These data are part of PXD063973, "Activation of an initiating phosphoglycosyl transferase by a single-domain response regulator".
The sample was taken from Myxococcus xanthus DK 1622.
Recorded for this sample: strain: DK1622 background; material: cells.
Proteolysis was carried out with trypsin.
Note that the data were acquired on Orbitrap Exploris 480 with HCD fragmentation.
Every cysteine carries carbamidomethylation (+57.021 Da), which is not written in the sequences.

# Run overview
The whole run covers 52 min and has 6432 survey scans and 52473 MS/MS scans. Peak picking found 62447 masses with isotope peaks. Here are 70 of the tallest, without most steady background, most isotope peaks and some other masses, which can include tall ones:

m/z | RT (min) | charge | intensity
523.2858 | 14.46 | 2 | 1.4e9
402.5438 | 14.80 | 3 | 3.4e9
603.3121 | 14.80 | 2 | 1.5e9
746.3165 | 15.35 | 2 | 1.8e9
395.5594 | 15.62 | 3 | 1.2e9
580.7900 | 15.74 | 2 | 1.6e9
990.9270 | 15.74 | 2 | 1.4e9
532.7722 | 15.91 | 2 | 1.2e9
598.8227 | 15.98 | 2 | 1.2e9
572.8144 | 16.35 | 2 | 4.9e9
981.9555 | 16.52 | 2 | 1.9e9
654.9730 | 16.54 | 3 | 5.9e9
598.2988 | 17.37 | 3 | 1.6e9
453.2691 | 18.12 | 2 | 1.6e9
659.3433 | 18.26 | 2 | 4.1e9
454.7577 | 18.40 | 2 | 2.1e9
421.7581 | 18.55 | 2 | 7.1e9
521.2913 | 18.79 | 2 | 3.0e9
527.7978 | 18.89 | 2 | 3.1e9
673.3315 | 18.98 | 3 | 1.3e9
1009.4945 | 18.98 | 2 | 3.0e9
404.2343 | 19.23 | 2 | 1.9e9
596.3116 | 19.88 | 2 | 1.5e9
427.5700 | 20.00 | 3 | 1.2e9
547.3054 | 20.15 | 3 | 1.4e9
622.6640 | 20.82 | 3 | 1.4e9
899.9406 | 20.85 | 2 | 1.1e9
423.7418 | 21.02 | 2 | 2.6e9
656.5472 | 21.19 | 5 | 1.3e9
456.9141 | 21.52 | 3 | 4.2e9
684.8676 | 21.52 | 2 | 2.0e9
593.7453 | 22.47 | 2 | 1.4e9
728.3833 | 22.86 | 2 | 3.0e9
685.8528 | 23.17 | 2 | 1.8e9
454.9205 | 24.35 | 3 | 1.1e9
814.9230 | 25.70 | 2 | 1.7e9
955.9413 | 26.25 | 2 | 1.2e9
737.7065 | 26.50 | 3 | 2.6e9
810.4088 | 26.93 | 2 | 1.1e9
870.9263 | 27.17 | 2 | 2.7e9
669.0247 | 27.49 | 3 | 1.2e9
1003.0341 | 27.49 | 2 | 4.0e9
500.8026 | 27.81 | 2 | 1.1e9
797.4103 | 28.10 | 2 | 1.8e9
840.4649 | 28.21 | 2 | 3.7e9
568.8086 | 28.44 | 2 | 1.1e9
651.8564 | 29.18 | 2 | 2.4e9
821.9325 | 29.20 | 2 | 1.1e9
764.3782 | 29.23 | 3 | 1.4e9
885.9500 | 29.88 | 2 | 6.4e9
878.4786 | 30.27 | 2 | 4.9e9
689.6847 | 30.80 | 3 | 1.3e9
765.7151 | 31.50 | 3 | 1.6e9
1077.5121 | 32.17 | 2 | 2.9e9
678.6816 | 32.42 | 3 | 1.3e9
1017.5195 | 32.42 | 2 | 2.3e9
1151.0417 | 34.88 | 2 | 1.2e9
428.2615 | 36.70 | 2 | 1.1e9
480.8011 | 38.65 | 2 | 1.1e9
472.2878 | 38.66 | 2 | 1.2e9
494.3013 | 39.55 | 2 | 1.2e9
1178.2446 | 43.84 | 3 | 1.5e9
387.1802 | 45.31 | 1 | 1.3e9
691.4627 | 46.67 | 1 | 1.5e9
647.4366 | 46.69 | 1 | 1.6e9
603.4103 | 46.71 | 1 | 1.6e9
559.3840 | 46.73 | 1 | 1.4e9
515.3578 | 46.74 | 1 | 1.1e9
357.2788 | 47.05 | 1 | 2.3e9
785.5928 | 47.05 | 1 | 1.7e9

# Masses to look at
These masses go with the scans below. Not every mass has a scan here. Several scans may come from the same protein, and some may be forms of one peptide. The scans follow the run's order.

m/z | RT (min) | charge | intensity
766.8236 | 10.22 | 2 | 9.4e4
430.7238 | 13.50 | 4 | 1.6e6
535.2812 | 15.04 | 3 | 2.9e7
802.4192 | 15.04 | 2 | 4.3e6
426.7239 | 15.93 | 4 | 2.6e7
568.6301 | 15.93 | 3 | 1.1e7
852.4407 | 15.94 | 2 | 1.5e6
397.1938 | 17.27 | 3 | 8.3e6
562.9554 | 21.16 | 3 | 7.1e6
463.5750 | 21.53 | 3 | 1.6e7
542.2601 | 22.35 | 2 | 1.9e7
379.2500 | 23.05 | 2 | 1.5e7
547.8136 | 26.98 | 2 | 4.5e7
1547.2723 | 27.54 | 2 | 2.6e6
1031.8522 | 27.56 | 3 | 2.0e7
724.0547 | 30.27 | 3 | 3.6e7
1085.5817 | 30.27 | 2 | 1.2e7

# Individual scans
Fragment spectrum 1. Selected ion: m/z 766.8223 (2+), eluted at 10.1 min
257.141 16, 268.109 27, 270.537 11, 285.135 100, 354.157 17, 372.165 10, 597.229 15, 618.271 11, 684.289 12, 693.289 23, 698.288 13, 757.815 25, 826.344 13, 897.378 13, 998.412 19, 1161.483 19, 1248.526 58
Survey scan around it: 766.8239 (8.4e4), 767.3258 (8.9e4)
ID: unknown

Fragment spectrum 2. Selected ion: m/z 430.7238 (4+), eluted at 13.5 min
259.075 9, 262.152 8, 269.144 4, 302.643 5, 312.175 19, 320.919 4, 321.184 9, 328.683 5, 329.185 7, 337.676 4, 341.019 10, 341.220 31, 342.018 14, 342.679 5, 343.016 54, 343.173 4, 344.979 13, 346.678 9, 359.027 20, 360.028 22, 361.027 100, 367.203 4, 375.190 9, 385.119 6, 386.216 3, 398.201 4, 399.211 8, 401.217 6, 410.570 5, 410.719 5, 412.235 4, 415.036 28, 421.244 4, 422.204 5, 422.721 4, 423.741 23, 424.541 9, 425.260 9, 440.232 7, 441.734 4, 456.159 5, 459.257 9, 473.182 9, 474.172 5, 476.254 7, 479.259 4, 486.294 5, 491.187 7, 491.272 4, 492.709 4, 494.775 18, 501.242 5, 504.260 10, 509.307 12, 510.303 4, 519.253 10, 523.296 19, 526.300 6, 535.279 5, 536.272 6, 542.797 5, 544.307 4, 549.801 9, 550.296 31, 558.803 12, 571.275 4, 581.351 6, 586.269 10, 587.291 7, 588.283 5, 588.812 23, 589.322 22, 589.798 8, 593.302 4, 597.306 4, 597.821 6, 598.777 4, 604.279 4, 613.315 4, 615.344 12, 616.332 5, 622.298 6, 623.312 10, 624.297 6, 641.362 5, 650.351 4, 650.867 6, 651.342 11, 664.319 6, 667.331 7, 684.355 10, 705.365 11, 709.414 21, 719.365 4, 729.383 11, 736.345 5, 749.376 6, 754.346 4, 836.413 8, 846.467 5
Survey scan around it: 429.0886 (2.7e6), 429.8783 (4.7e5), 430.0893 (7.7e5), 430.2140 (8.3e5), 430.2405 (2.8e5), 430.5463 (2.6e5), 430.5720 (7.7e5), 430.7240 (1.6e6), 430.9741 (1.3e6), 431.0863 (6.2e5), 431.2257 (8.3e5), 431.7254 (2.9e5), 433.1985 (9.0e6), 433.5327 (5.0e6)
ID: QM[Oxidation]GSALQAAHGAGVIHR
ID confidence: very strong, 99%
Protein: Serine/threonine protein kinase (MXAN_6183, Q1CZ59)
Identified fragments: 259.075 b2-NH3; 312.175 y2; 341.220 int(AGVI); 410.570 y12 3+; 423.741 y8 2+; 425.260 y3; 459.257 y9 2+; 473.182 b5-H2O; 474.172 b5-NH3; 491.187 b5; 494.775 y10 2+; 550.296 y11-NH3 2+; 558.803 y11 2+; 581.351 y5; 586.269 b6-H2O; 598.777 b13 2+; 604.279 b6; 615.344 y12 2+; 650.867 y13 2+; 709.414 y7; 846.467 y8

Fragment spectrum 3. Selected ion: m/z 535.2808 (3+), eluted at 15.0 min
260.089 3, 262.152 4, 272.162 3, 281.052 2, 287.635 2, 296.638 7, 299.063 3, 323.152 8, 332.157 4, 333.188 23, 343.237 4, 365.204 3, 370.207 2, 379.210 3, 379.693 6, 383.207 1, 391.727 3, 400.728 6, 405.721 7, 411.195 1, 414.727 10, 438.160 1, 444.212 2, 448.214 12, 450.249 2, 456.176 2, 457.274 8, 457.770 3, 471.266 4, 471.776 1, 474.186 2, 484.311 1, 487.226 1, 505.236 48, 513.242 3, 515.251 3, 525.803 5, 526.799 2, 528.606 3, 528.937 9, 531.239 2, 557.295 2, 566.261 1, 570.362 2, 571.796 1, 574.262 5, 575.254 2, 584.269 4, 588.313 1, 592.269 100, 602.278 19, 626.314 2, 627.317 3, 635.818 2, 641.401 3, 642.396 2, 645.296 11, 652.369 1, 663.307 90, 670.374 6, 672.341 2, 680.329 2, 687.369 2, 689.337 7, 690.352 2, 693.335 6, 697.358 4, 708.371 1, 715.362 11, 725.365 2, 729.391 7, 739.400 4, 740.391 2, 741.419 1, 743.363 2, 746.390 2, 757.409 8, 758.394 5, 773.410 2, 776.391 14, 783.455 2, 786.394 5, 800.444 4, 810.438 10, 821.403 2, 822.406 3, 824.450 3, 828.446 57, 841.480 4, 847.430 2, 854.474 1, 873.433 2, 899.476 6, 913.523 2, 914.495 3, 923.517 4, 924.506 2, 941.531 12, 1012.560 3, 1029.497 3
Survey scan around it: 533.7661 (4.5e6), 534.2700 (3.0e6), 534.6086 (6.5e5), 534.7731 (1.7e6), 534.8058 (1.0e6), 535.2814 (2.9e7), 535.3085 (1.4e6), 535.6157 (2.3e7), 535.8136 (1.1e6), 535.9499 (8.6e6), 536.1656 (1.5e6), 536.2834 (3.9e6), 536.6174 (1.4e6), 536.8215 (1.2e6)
ID: LLKEGESALASGDASR
ID confidence: very strong, 99%
Protein: Serine/threonine protein kinase (MXAN_6183, Q1CZ59)
Identified fragments: 260.089 int(SGD); 262.152 y2; 272.162 int(SAL); 287.635 y6-H2O 2+; 296.638 y6 2+; 323.152 y7-H2O 2+; 332.157 y7 2+; 333.188 y3; 370.207 b7-H2O 2+; 379.210 b7 2+; 379.693 y8-H2O 2+; 405.721 b8-H2O 2+; 414.727 b8 2+; 444.212 int(KEGE); 448.214 y4; 471.266 b9 2+; 484.311 b4; 487.226 y5-H2O; 505.236 y5; 574.262 y6-H2O; 592.269 y6; 627.317 b13-H2O 2+; 645.296 y7-H2O; 652.369 b6-H2O; 663.307 y7; 670.374 b6; 680.329 y14-H2O 2+; 689.337 y14 2+; 715.362 b15 2+; 739.400 b7-H2O; 757.409 b7; 776.391 y8; 810.438 b8-H2O; 828.446 b8; 847.430 y9; 923.517 b9-H2O; 924.506 b9-NH3; 941.531 b9; 1012.560 b10

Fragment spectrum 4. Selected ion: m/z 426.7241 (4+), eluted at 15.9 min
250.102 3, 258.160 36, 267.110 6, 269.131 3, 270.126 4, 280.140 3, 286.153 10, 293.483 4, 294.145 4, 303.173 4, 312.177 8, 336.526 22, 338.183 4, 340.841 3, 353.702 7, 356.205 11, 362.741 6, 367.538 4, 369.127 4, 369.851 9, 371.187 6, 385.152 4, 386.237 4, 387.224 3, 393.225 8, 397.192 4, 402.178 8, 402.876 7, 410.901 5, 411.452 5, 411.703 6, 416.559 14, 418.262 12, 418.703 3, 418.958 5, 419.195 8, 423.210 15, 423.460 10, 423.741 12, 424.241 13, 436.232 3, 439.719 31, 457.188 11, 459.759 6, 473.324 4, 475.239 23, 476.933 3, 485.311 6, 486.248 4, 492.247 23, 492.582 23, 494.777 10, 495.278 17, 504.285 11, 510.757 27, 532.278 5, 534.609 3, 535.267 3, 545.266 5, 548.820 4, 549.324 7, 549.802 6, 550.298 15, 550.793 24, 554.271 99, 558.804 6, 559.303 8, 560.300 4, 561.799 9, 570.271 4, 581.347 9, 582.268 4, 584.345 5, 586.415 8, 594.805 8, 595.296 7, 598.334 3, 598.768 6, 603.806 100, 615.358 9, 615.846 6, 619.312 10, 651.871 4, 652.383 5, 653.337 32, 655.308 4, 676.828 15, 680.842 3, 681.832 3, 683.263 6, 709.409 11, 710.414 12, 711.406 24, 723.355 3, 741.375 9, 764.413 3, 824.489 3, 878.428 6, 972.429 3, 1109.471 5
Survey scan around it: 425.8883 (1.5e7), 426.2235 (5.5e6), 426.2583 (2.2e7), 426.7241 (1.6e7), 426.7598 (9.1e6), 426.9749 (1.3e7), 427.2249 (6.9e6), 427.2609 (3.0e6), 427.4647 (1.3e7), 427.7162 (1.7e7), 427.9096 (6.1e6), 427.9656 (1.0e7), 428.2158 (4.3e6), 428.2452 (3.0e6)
Relative to scan 2, this peptide measures about 16.00 Da lighter. Recurring here: scan 2's y2, y5, y7, y8 2+, y10 2+, y11 2+ and y12 2+.
ID: QMGSALQAAHGAGVIHR
ID confidence: strong, 90%
Protein: Serine/threonine protein kinase (MXAN_6183, Q1CZ59)
Identified fragments: 312.177 y2; 423.741 y8 2+; 424.241 y8 2+ isotope; 457.188 b5-H2O; 494.777 y10 2+; 550.298 y11-NH3 2+; 558.804 y11 2+; 559.303 y11 2+ isotope; 570.271 b6-H2O; 581.347 y5; 582.268 b13-NH3 2+; 615.358 y12 2+; 652.383 y6; 709.409 y7

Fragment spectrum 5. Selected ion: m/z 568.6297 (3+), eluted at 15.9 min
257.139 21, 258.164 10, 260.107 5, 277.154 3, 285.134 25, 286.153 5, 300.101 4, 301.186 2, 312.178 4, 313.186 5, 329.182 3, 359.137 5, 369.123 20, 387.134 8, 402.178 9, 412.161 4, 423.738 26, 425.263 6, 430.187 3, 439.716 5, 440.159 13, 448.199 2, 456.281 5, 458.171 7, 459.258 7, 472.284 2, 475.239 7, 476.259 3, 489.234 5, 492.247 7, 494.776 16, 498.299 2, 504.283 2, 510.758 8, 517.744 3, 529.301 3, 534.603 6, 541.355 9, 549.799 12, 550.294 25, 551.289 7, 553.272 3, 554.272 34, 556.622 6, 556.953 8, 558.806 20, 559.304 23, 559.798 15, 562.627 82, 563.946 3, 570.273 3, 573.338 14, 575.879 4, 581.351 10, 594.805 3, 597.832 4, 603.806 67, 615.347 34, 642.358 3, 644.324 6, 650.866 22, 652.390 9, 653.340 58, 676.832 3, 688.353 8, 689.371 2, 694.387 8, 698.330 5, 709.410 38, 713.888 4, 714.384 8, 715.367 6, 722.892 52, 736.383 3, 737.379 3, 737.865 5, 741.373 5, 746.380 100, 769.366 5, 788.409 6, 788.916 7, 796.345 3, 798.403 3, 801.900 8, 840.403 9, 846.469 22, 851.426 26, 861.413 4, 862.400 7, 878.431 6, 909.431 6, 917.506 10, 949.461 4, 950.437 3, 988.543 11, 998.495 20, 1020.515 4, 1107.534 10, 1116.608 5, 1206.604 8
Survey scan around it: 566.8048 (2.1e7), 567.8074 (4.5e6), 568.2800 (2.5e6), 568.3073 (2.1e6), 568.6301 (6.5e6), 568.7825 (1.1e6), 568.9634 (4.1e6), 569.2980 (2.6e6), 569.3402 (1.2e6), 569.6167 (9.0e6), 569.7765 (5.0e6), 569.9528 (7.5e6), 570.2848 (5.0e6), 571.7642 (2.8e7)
The same neutral mass as scan 4, at another charge and at about the same time. Recurring here: scan 4's y2, y5, y6, y7, y8 2+, y10 2+, y11 2+ and y12 2+.
ID: QMGSALQAAHGAGVIHR
ID confidence: very strong, 99%
Protein: Serine/threonine protein kinase (MXAN_6183, Q1CZ59)
Identified fragments: 260.107 b2; 300.101 b3-NH3; 312.178 y2; 313.186 int(ALQ); 329.182 int(GSAL); 387.134 b4-NH3; 423.738 y8 2+; 425.263 y3; 458.171 b5-NH3; 459.258 y9 2+; 489.234 b10-H2O 2+; 494.776 y10 2+; 517.744 b11-H2O 2+; 550.294 y11-NH3 2+; 558.806 y11 2+; 559.304 y11 2+ isotope; 562.627 p-H2O 3+; 570.273 b6-H2O; 581.351 y5; 615.347 y12 2+; 642.358 y13-NH3 2+; 650.866 y13 2+; 652.390 y6; 694.387 y14 2+; 698.330 b7-H2O; 709.410 y7; 713.888 y15-H2O 2+; 714.384 y15-NH3 2+; 722.892 y15 2+; 769.366 b8-H2O; 788.409 y16 2+; 788.916 y16 2+ isotope; 840.403 b9-H2O; 846.469 y8; 917.506 y9; 988.543 y10; 1116.608 y11
Likely interfering peptide: HFYDTPTVR (2+), giving 285.134 b2; 448.199 b3; 573.338 y5; 851.426 y7; 998.495 y8

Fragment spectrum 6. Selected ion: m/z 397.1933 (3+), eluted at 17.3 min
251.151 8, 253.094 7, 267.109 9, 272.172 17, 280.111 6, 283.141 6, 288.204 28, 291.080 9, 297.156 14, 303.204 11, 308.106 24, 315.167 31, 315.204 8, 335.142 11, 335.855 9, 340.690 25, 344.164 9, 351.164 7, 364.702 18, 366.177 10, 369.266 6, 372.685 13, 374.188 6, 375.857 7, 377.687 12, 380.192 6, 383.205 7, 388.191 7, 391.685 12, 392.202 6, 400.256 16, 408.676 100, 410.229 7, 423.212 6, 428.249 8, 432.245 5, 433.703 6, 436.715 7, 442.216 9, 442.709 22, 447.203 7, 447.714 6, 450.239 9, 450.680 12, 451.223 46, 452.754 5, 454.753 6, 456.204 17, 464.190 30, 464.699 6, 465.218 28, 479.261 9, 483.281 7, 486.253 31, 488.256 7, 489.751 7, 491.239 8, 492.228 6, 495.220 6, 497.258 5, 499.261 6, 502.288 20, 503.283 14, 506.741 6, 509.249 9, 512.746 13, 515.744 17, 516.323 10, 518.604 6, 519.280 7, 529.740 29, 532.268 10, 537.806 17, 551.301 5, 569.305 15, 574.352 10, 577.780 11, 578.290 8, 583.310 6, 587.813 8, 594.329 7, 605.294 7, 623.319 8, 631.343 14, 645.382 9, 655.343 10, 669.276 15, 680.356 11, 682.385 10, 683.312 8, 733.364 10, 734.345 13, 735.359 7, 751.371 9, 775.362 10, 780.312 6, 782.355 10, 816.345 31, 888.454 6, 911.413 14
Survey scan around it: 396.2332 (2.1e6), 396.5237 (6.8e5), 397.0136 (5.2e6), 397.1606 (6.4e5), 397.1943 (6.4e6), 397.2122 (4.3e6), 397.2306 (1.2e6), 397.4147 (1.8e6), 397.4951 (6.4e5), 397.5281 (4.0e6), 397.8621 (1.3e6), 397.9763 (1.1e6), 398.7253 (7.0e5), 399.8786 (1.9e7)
ID: FCQKHDIEL
ID confidence: strong, 95%
Protein: Serine/threonine protein kinase (MXAN_6183, Q1CZ59)
Identified fragments: 280.111 a2; 308.106 b2; 351.164 b5 2+; 366.177 int(HDI); 408.676 b6 2+; 465.218 b7 2+; 495.220 int(HDIE); 509.249 int(QKHD); 512.746 y8-H2O 2+; 529.740 b8 2+; 683.312 b5-H2O; 816.345 b6; 911.413 b7-H2O
Likely interfering peptide: LSNLPPGQHAFHIHEVGK (5+), giving 303.204 y3; 315.167 b3; 428.249 b4; 432.245 y4; 569.305 y5; 682.385 y6

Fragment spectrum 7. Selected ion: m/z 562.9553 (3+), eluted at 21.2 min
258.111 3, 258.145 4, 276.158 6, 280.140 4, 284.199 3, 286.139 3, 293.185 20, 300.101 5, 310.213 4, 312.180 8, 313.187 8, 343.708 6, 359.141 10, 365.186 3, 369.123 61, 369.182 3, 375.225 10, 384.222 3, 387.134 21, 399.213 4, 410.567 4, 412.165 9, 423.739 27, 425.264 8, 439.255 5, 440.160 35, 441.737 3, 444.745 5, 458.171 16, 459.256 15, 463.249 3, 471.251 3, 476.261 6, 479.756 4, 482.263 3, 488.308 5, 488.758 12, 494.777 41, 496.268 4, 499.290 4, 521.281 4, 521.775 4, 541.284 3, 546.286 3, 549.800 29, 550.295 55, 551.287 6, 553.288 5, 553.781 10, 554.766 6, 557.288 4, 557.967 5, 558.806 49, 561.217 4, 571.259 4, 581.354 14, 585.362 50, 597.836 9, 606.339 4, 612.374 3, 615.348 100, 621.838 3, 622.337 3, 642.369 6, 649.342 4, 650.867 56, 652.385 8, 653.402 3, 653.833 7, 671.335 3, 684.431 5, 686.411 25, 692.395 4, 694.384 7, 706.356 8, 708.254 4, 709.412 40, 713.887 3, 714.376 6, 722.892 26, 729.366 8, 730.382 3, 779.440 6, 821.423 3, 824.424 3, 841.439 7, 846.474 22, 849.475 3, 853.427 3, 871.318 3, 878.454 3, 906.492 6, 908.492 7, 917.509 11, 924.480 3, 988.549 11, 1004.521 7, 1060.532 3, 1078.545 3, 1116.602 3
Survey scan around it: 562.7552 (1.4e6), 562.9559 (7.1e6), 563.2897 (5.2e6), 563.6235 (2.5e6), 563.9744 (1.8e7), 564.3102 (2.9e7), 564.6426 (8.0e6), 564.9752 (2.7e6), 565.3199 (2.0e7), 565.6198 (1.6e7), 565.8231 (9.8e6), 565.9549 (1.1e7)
Compared with scan 5, the neutral mass is about 17.02 Da lighter. The peaks in common include that scan's y10, y10 2+, y11, y11 2+, y12 2+, y13 2+, y14 2+ and y15 2+.
ID: [Gln->pyro-Glu]-QMGSALQAAHGAGVIHR
ID confidence: very strong, 99%
Protein: Serine/threonine protein kinase (MXAN_6183, Q1CZ59)
Identified fragments: 280.140 int(AAH); 300.101 b3; 312.180 y2; 313.187 int(ALQ); 359.141 a4; 369.123 b4-H2O; 384.222 int(ALQA); 387.134 b4; 423.739 y8 2+; 425.264 y3; 440.160 b5-H2O; 458.171 b5; 459.256 y9 2+; 482.263 y15 3+; 494.777 y10 2+; 550.295 y11-NH3 2+; 558.806 y11 2+; 571.259 b6; 581.354 y5; 615.348 y12 2+; 650.867 y13 2+; 652.385 y6; 694.384 y14 2+; 709.412 y7; 713.887 y15-H2O 2+; 714.376 y15-NH3 2+; 722.892 y15 2+; 846.474 y8; 917.509 y9; 988.549 y10; 1116.602 y11

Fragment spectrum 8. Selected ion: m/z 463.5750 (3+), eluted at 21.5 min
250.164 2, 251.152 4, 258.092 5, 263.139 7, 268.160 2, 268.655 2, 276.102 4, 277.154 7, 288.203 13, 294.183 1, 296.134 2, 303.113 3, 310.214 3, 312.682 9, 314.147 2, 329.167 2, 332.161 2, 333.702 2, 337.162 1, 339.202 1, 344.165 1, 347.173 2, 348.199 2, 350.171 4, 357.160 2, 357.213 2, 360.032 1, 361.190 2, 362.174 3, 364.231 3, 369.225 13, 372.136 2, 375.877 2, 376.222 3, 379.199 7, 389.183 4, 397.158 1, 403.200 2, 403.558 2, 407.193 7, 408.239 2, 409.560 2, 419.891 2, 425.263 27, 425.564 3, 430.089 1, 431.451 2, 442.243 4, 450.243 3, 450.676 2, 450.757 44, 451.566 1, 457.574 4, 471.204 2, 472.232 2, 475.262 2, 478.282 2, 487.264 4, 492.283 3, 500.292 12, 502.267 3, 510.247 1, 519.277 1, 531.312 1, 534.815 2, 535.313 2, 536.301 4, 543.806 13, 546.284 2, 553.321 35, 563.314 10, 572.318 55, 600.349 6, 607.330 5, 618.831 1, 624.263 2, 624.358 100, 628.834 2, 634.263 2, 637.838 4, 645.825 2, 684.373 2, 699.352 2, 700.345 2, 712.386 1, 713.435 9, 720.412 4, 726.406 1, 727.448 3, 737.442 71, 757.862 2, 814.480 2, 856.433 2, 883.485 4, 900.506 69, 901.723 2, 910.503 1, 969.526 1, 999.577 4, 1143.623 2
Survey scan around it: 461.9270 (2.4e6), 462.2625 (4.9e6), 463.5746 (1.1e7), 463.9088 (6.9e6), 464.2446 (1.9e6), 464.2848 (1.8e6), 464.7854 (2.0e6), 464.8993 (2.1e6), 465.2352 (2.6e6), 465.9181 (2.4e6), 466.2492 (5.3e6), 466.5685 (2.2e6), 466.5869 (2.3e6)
ID: GGMGSVYLAQHLR
ID confidence: very strong, 99%
Protein: Serine/threonine protein kinase (MXAN_6183, Q1CZ59)
Identified fragments: 251.152 int(HL); 258.092 int(MGS-H2O); 263.139 int(VY); 276.102 int(MGS); 277.154 int(YL); 288.203 y2; 303.113 b4; 312.682 y5 2+; 332.161 int(SVY-H2O); 337.162 int(AQH); 350.171 int(SVY); 369.225 y6 2+; 372.136 b5-H2O; 376.222 int(VYL); 407.193 int(GSVY); 408.239 y3-NH3; 425.263 y3; 425.564 y11 3+; 442.243 y7-NH3 2+; 450.243 int(LAQH); 450.757 y7 2+; 457.574 p-H2O 3+; 471.204 b6-H2O; 500.292 y8 2+; 535.313 y4-H2O; 543.806 y9 2+; 553.321 y4; 563.314 y10-H2O 2+; 572.318 y10 2+; 607.330 y5-NH3; 624.358 y5; 628.834 y11-H2O 2+; 634.263 b7-H2O; 637.838 y11 2+; 720.412 y6-NH3; 737.442 y6; 883.485 y7-NH3; 900.506 y7; 999.577 y8; 1143.623 y10

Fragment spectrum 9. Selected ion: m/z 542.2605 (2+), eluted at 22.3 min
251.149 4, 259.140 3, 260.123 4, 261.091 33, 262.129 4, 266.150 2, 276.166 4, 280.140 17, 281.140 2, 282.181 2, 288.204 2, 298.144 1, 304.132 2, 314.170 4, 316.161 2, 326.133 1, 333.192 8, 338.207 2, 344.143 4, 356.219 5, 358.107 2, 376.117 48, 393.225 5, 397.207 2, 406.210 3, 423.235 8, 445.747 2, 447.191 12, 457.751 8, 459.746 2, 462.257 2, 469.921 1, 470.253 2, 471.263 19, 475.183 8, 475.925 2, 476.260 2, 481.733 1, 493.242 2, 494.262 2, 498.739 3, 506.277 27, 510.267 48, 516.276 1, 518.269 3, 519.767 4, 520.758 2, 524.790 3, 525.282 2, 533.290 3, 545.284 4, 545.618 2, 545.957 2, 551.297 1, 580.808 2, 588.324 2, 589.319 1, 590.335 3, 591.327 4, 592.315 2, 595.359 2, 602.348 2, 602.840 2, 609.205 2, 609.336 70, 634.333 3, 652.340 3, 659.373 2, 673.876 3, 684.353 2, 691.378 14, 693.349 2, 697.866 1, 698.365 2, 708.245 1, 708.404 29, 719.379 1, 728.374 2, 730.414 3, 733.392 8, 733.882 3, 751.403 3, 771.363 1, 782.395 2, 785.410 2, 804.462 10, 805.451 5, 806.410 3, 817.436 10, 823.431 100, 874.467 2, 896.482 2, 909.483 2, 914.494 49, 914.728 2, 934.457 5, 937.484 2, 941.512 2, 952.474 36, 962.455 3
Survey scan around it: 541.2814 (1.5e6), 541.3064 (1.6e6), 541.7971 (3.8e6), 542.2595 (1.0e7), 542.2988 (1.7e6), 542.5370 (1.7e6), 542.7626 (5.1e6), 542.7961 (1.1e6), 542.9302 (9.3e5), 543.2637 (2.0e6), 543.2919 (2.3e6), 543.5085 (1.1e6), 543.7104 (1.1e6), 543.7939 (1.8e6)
ID: MEDVVSFTR
ID confidence: very strong, 99%
Protein: Serine/threonine protein kinase (MXAN_6183, Q1CZ59)
Identified fragments: 259.140 y2-NH3; 261.091 b2; 276.166 y2; 314.170 int(DVV); 326.133 int(EDV-H2O); 344.143 int(EDV); 358.107 b3-H2O; 376.117 b3; 406.210 y3-NH3; 423.235 y3; 447.191 a4; 475.183 b4; 493.242 y4-NH3; 510.267 y4; 591.327 y5-H2O; 592.315 y5-NH3; 609.336 y5; 691.378 y6-NH3; 708.404 y6; 806.410 y7-NH3; 823.431 y7; 934.457 y8-H2O; 952.474 y8

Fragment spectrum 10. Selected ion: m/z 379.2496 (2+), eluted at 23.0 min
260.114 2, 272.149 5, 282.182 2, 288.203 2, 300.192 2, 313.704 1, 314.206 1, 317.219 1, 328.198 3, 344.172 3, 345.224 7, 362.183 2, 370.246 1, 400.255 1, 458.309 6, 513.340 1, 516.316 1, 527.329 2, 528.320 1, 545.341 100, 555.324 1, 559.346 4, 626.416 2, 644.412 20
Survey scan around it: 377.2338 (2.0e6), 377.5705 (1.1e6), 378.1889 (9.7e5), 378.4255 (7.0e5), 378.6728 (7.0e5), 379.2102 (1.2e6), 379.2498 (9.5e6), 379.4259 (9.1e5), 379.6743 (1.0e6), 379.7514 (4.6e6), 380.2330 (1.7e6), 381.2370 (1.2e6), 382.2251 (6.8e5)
ID: IVSLLGR
ID confidence: very strong, 99%
Protein: Serine/threonine protein kinase (MXAN_6183, Q1CZ59)
Identified fragments: 282.182 b3-H2O; 300.192 b3; 313.704 y6-H2O 2+; 314.206 int(SLL); 328.198 y3-NH3; 345.224 y3; 370.246 p-H2O 2+; 458.309 y4; 527.329 y5-H2O; 545.341 y5; 644.412 y6

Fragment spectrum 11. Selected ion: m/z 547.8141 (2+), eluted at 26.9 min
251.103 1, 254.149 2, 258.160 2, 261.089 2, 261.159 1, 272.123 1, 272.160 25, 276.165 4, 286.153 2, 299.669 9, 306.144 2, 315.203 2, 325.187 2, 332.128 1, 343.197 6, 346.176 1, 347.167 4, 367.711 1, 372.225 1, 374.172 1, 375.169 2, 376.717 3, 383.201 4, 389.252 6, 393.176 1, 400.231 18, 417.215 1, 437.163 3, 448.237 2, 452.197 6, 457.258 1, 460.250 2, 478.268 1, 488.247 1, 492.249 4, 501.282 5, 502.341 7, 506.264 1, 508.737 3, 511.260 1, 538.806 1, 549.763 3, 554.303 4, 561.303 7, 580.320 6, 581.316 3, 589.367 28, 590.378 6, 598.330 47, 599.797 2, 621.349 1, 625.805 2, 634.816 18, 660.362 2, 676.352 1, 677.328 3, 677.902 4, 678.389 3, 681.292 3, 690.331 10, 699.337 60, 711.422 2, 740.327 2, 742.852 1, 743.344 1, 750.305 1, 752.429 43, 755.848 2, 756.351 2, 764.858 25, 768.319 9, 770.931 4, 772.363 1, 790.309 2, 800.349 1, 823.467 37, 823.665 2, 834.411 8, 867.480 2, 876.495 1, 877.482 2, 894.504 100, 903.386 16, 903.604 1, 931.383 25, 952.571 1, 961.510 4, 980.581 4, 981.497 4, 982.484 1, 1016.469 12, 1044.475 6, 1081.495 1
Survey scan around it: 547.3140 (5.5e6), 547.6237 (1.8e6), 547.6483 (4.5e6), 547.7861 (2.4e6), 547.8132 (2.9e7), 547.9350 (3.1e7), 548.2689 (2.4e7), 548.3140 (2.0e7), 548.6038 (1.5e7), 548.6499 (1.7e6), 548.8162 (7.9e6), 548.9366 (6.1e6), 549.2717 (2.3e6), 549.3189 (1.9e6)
ID: SIAAYSLLTR
ID confidence: very strong, 99%
Protein: Serine/threonine protein kinase (MXAN_6183, Q1CZ59)
Identified fragments: 251.103 int(YS); 254.149 b3-H2O; 272.160 b3; 276.165 y2; 306.144 int(AAY); 315.203 a4; 325.187 b4-H2O; 343.197 b4; 367.711 y6-H2O 2+; 372.225 y3-NH3; 376.717 y6 2+; 389.252 y3; 393.176 int(AAYS); 478.268 a5; 488.247 b5-H2O; 506.264 b5; 538.806 p-H2O 2+; 589.367 y5; 752.429 y6; 823.467 y7; 876.495 y8-H2O; 877.482 y8-NH3; 894.504 y8

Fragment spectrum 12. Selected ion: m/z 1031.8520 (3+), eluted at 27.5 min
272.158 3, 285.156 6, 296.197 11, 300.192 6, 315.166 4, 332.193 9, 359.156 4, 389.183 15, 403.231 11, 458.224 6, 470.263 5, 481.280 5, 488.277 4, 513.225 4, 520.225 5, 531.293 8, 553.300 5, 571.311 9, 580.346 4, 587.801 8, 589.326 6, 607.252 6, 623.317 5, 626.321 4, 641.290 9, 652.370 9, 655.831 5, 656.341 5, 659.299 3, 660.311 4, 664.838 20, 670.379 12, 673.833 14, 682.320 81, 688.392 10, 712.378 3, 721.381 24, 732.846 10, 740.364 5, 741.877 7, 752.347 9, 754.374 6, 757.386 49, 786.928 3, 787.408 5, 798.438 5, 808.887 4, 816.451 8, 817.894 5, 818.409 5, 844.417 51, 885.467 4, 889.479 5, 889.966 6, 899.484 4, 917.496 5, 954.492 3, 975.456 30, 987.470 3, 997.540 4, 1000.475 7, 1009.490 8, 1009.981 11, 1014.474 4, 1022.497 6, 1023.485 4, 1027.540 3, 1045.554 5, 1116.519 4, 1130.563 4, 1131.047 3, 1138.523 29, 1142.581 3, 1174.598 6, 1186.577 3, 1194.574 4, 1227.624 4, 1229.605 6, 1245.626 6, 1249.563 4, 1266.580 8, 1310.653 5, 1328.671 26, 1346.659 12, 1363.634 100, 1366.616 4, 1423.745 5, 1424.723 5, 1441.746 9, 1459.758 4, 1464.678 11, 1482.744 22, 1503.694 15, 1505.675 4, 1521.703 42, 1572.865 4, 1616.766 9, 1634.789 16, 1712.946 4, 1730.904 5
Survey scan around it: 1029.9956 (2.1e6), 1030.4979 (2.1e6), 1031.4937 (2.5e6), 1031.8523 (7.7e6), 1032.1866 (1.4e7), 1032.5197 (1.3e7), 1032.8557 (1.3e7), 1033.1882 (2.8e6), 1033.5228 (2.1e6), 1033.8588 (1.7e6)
ID: VLSSTTVQTQEATIIGTPQYMSPEQAQGK
ID confidence: very strong, 99%
Protein: Serine/threonine protein kinase (MXAN_6183, Q1CZ59)
Identified fragments: 300.192 b3; 315.166 y3-NH3; 332.193 y3; 359.156 int(TQE); 389.183 int(PQY); 403.231 y4; 470.263 b5-H2O; 488.277 b5; 520.225 int(PQYM); 531.293 y5; 571.311 b6-H2O; 589.326 b6; 607.252 int(PQYMS); 670.379 b7-H2O; 682.320 y12 2+; 688.392 b7; 732.846 y13 2+; 740.364 y7-NH3; 752.347 y14-H2O 2+; 757.386 y7; 798.438 b8-H2O; 808.887 y15-H2O 2+; 816.451 b8; 817.894 y15 2+; 844.417 y8; 899.484 b9-H2O; 917.496 b9; 975.456 y9; 1027.540 b10-H2O; 1045.554 b10; 1130.563 y21-H2O 2+; 1131.047 y21-NH3 2+; 1138.523 y10; 1174.598 b11; 1194.574 y22-H2O 2+; 1227.624 b12-H2O; 1245.626 b12; 1249.563 y11-NH3; 1266.580 y11; 1328.671 b13-H2O; 1363.634 y12; 1441.746 b14-H2O; 1459.758 b14; 1464.678 y13; 1503.694 y14-H2O; 1521.703 y14; 1572.865 b15; 1616.766 y15-H2O; 1634.789 y15; 1730.904 b17

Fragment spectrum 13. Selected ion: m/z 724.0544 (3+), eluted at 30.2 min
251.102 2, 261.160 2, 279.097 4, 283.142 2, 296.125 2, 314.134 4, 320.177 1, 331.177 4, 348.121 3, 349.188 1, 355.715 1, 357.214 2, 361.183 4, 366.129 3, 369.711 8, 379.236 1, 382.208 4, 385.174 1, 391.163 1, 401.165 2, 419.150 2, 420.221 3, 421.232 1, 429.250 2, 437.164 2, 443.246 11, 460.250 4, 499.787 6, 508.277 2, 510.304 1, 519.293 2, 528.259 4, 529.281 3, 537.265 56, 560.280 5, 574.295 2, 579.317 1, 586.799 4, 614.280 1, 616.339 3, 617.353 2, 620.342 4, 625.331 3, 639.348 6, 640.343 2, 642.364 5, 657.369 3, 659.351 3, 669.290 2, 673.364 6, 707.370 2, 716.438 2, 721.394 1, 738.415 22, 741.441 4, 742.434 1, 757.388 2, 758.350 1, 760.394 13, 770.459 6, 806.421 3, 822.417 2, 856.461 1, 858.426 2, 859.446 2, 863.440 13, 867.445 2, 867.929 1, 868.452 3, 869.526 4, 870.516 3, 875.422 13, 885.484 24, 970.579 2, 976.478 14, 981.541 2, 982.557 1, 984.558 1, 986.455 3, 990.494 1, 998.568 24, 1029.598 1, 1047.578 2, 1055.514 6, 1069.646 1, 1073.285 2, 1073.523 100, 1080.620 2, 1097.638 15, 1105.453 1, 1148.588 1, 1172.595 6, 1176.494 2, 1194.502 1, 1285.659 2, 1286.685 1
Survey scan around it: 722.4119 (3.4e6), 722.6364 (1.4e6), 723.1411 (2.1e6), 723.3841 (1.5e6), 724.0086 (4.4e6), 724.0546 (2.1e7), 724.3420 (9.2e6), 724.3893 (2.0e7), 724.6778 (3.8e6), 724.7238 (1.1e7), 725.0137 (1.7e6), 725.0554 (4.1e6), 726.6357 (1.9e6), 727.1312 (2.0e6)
ID: DLKPANVFLVPTDSGGVVGER
ID confidence: very strong, 99%
Protein: Serine/threonine protein kinase (MXAN_6183, Q1CZ59)
Identified fragments: 261.160 int(FL); 283.142 int(PAN); 296.125 int(PTD-H2O); 314.134 int(PTD); 320.177 b6 2+; 357.214 b3; 361.183 y3; 369.711 b7 2+; 382.208 int(PANV); 401.165 int(PTDS); 443.246 b8 2+; 460.250 y4; 499.787 b9 2+; 508.277 b5-NH3; 528.259 y11-H2O 2+; 529.281 int(PANVF); 537.265 y11 2+; 586.799 y12 2+; 616.339 y6; 639.348 b6; 642.364 int(PANVFL); 673.364 y7; 721.394 b7-NH3; 738.415 b7; 760.394 y8; 806.421 b16 2+; 868.452 b8-NH3; 875.422 y9; 885.484 b8; 970.579 a9; 976.478 y10; 981.541 b9-NH3; 998.568 b9; 1055.514 y11-H2O; 1069.646 a10; 1073.523 y11; 1097.638 b10; 1172.595 y12

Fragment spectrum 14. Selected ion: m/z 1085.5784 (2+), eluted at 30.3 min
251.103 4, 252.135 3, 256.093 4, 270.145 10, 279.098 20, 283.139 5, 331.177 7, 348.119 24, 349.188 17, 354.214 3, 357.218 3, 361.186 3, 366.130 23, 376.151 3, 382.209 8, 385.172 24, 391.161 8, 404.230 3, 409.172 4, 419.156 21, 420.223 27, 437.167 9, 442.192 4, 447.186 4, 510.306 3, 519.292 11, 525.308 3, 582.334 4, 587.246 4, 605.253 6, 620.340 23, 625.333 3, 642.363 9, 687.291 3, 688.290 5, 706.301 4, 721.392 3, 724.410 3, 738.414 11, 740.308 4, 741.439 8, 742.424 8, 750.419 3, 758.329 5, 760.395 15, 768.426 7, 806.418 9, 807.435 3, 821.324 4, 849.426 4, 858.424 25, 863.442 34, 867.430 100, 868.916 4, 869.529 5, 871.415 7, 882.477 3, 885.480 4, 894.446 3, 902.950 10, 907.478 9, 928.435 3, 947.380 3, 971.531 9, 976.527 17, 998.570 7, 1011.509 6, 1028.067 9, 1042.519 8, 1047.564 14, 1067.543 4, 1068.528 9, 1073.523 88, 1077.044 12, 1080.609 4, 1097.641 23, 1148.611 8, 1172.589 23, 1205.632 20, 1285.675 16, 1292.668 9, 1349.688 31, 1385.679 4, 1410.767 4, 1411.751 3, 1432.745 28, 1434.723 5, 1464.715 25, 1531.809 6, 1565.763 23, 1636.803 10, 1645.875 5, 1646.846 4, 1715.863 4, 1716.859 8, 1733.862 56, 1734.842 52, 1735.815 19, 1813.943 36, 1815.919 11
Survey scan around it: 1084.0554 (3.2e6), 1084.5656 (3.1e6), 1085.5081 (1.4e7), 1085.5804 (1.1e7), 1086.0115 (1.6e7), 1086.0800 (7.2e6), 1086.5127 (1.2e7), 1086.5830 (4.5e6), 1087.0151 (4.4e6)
The same neutral mass as scan 13, in a different charge state and at about the same time. Recurring here: that scan's b8, b9, b10, b16 2+, y3, y8, y11 and y12.
ID: DLKPANVFLVPTDSGGVVGER
ID confidence: very strong, 99%
Protein: Serine/threonine protein kinase (MXAN_6183, Q1CZ59)
Identified fragments: 283.139 int(PAN); 357.218 b3; 361.186 y3; 382.209 int(PANV); 525.308 b5; 642.363 int(PANVFL); 721.392 b7-NH3; 738.414 b7; 760.395 y8; 806.418 b16 2+; 885.480 b8; 907.478 y18 2+; 971.531 y19 2+; 998.570 b9; 1028.067 y20 2+; 1073.523 y11; 1080.609 b10-NH3; 1097.641 b10; 1172.589 y12; 1285.675 y13; 1410.767 b13; 1432.745 y14; 1531.809 y15; 1645.875 y16; 1813.943 y18

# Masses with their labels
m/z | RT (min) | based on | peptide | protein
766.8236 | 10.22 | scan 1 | no label | -
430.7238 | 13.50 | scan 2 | QM[Oxidation]GSALQAAHGAGVIHR | Serine/threonine protein kinase (Q1CZ59)
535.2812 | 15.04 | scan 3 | LLKEGESALASGDASR | Serine/threonine protein kinase (Q1CZ59)
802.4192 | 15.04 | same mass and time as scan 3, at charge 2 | LLKEGESALASGDASR | Serine/threonine protein kinase (Q1CZ59)
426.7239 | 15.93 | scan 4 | QMGSALQAAHGAGVIHR | Serine/threonine protein kinase (Q1CZ59)
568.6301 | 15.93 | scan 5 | QMGSALQAAHGAGVIHR | Serine/threonine protein kinase (Q1CZ59)
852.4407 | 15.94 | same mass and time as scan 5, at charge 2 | QMGSALQAAHGAGVIHR | Serine/threonine protein kinase (Q1CZ59)
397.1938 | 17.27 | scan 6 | FCQKHDIEL | Serine/threonine protein kinase (Q1CZ59)
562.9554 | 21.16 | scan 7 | [Gln->pyro-Glu]-QMGSALQAAHGAGVIHR | Serine/threonine protein kinase (Q1CZ59)
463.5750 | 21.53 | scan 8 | GGMGSVYLAQHLR | Serine/threonine protein kinase (Q1CZ59)
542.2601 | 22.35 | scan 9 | MEDVVSFTR | Serine/threonine protein kinase (Q1CZ59)
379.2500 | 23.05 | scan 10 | IVSLLGR | Serine/threonine protein kinase (Q1CZ59)
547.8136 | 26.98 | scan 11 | SIAAYSLLTR | Serine/threonine protein kinase (Q1CZ59)
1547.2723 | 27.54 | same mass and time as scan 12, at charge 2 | VLSSTTVQTQEATIIGTPQYMSPEQAQGK | Serine/threonine protein kinase (Q1CZ59)
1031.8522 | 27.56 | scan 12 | VLSSTTVQTQEATIIGTPQYMSPEQAQGK | Serine/threonine protein kinase (Q1CZ59)
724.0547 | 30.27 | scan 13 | DLKPANVFLVPTDSGGVVGER | Serine/threonine protein kinase (Q1CZ59)
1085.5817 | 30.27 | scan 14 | DLKPANVFLVPTDSGGVVGER | Serine/threonine protein kinase (Q1CZ59)

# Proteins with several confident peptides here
- Scans 2, 3, 4, 5, 6, 7, 8, 9, 10, 11, 12, 13 and 14: 9 peptides of Serine/threonine protein kinase (MXAN_6183, Q1CZ59). These scans cover residues 21-40, 117-163, 174-202, 596-611, 625-634 and 663-671 of its 671 residues.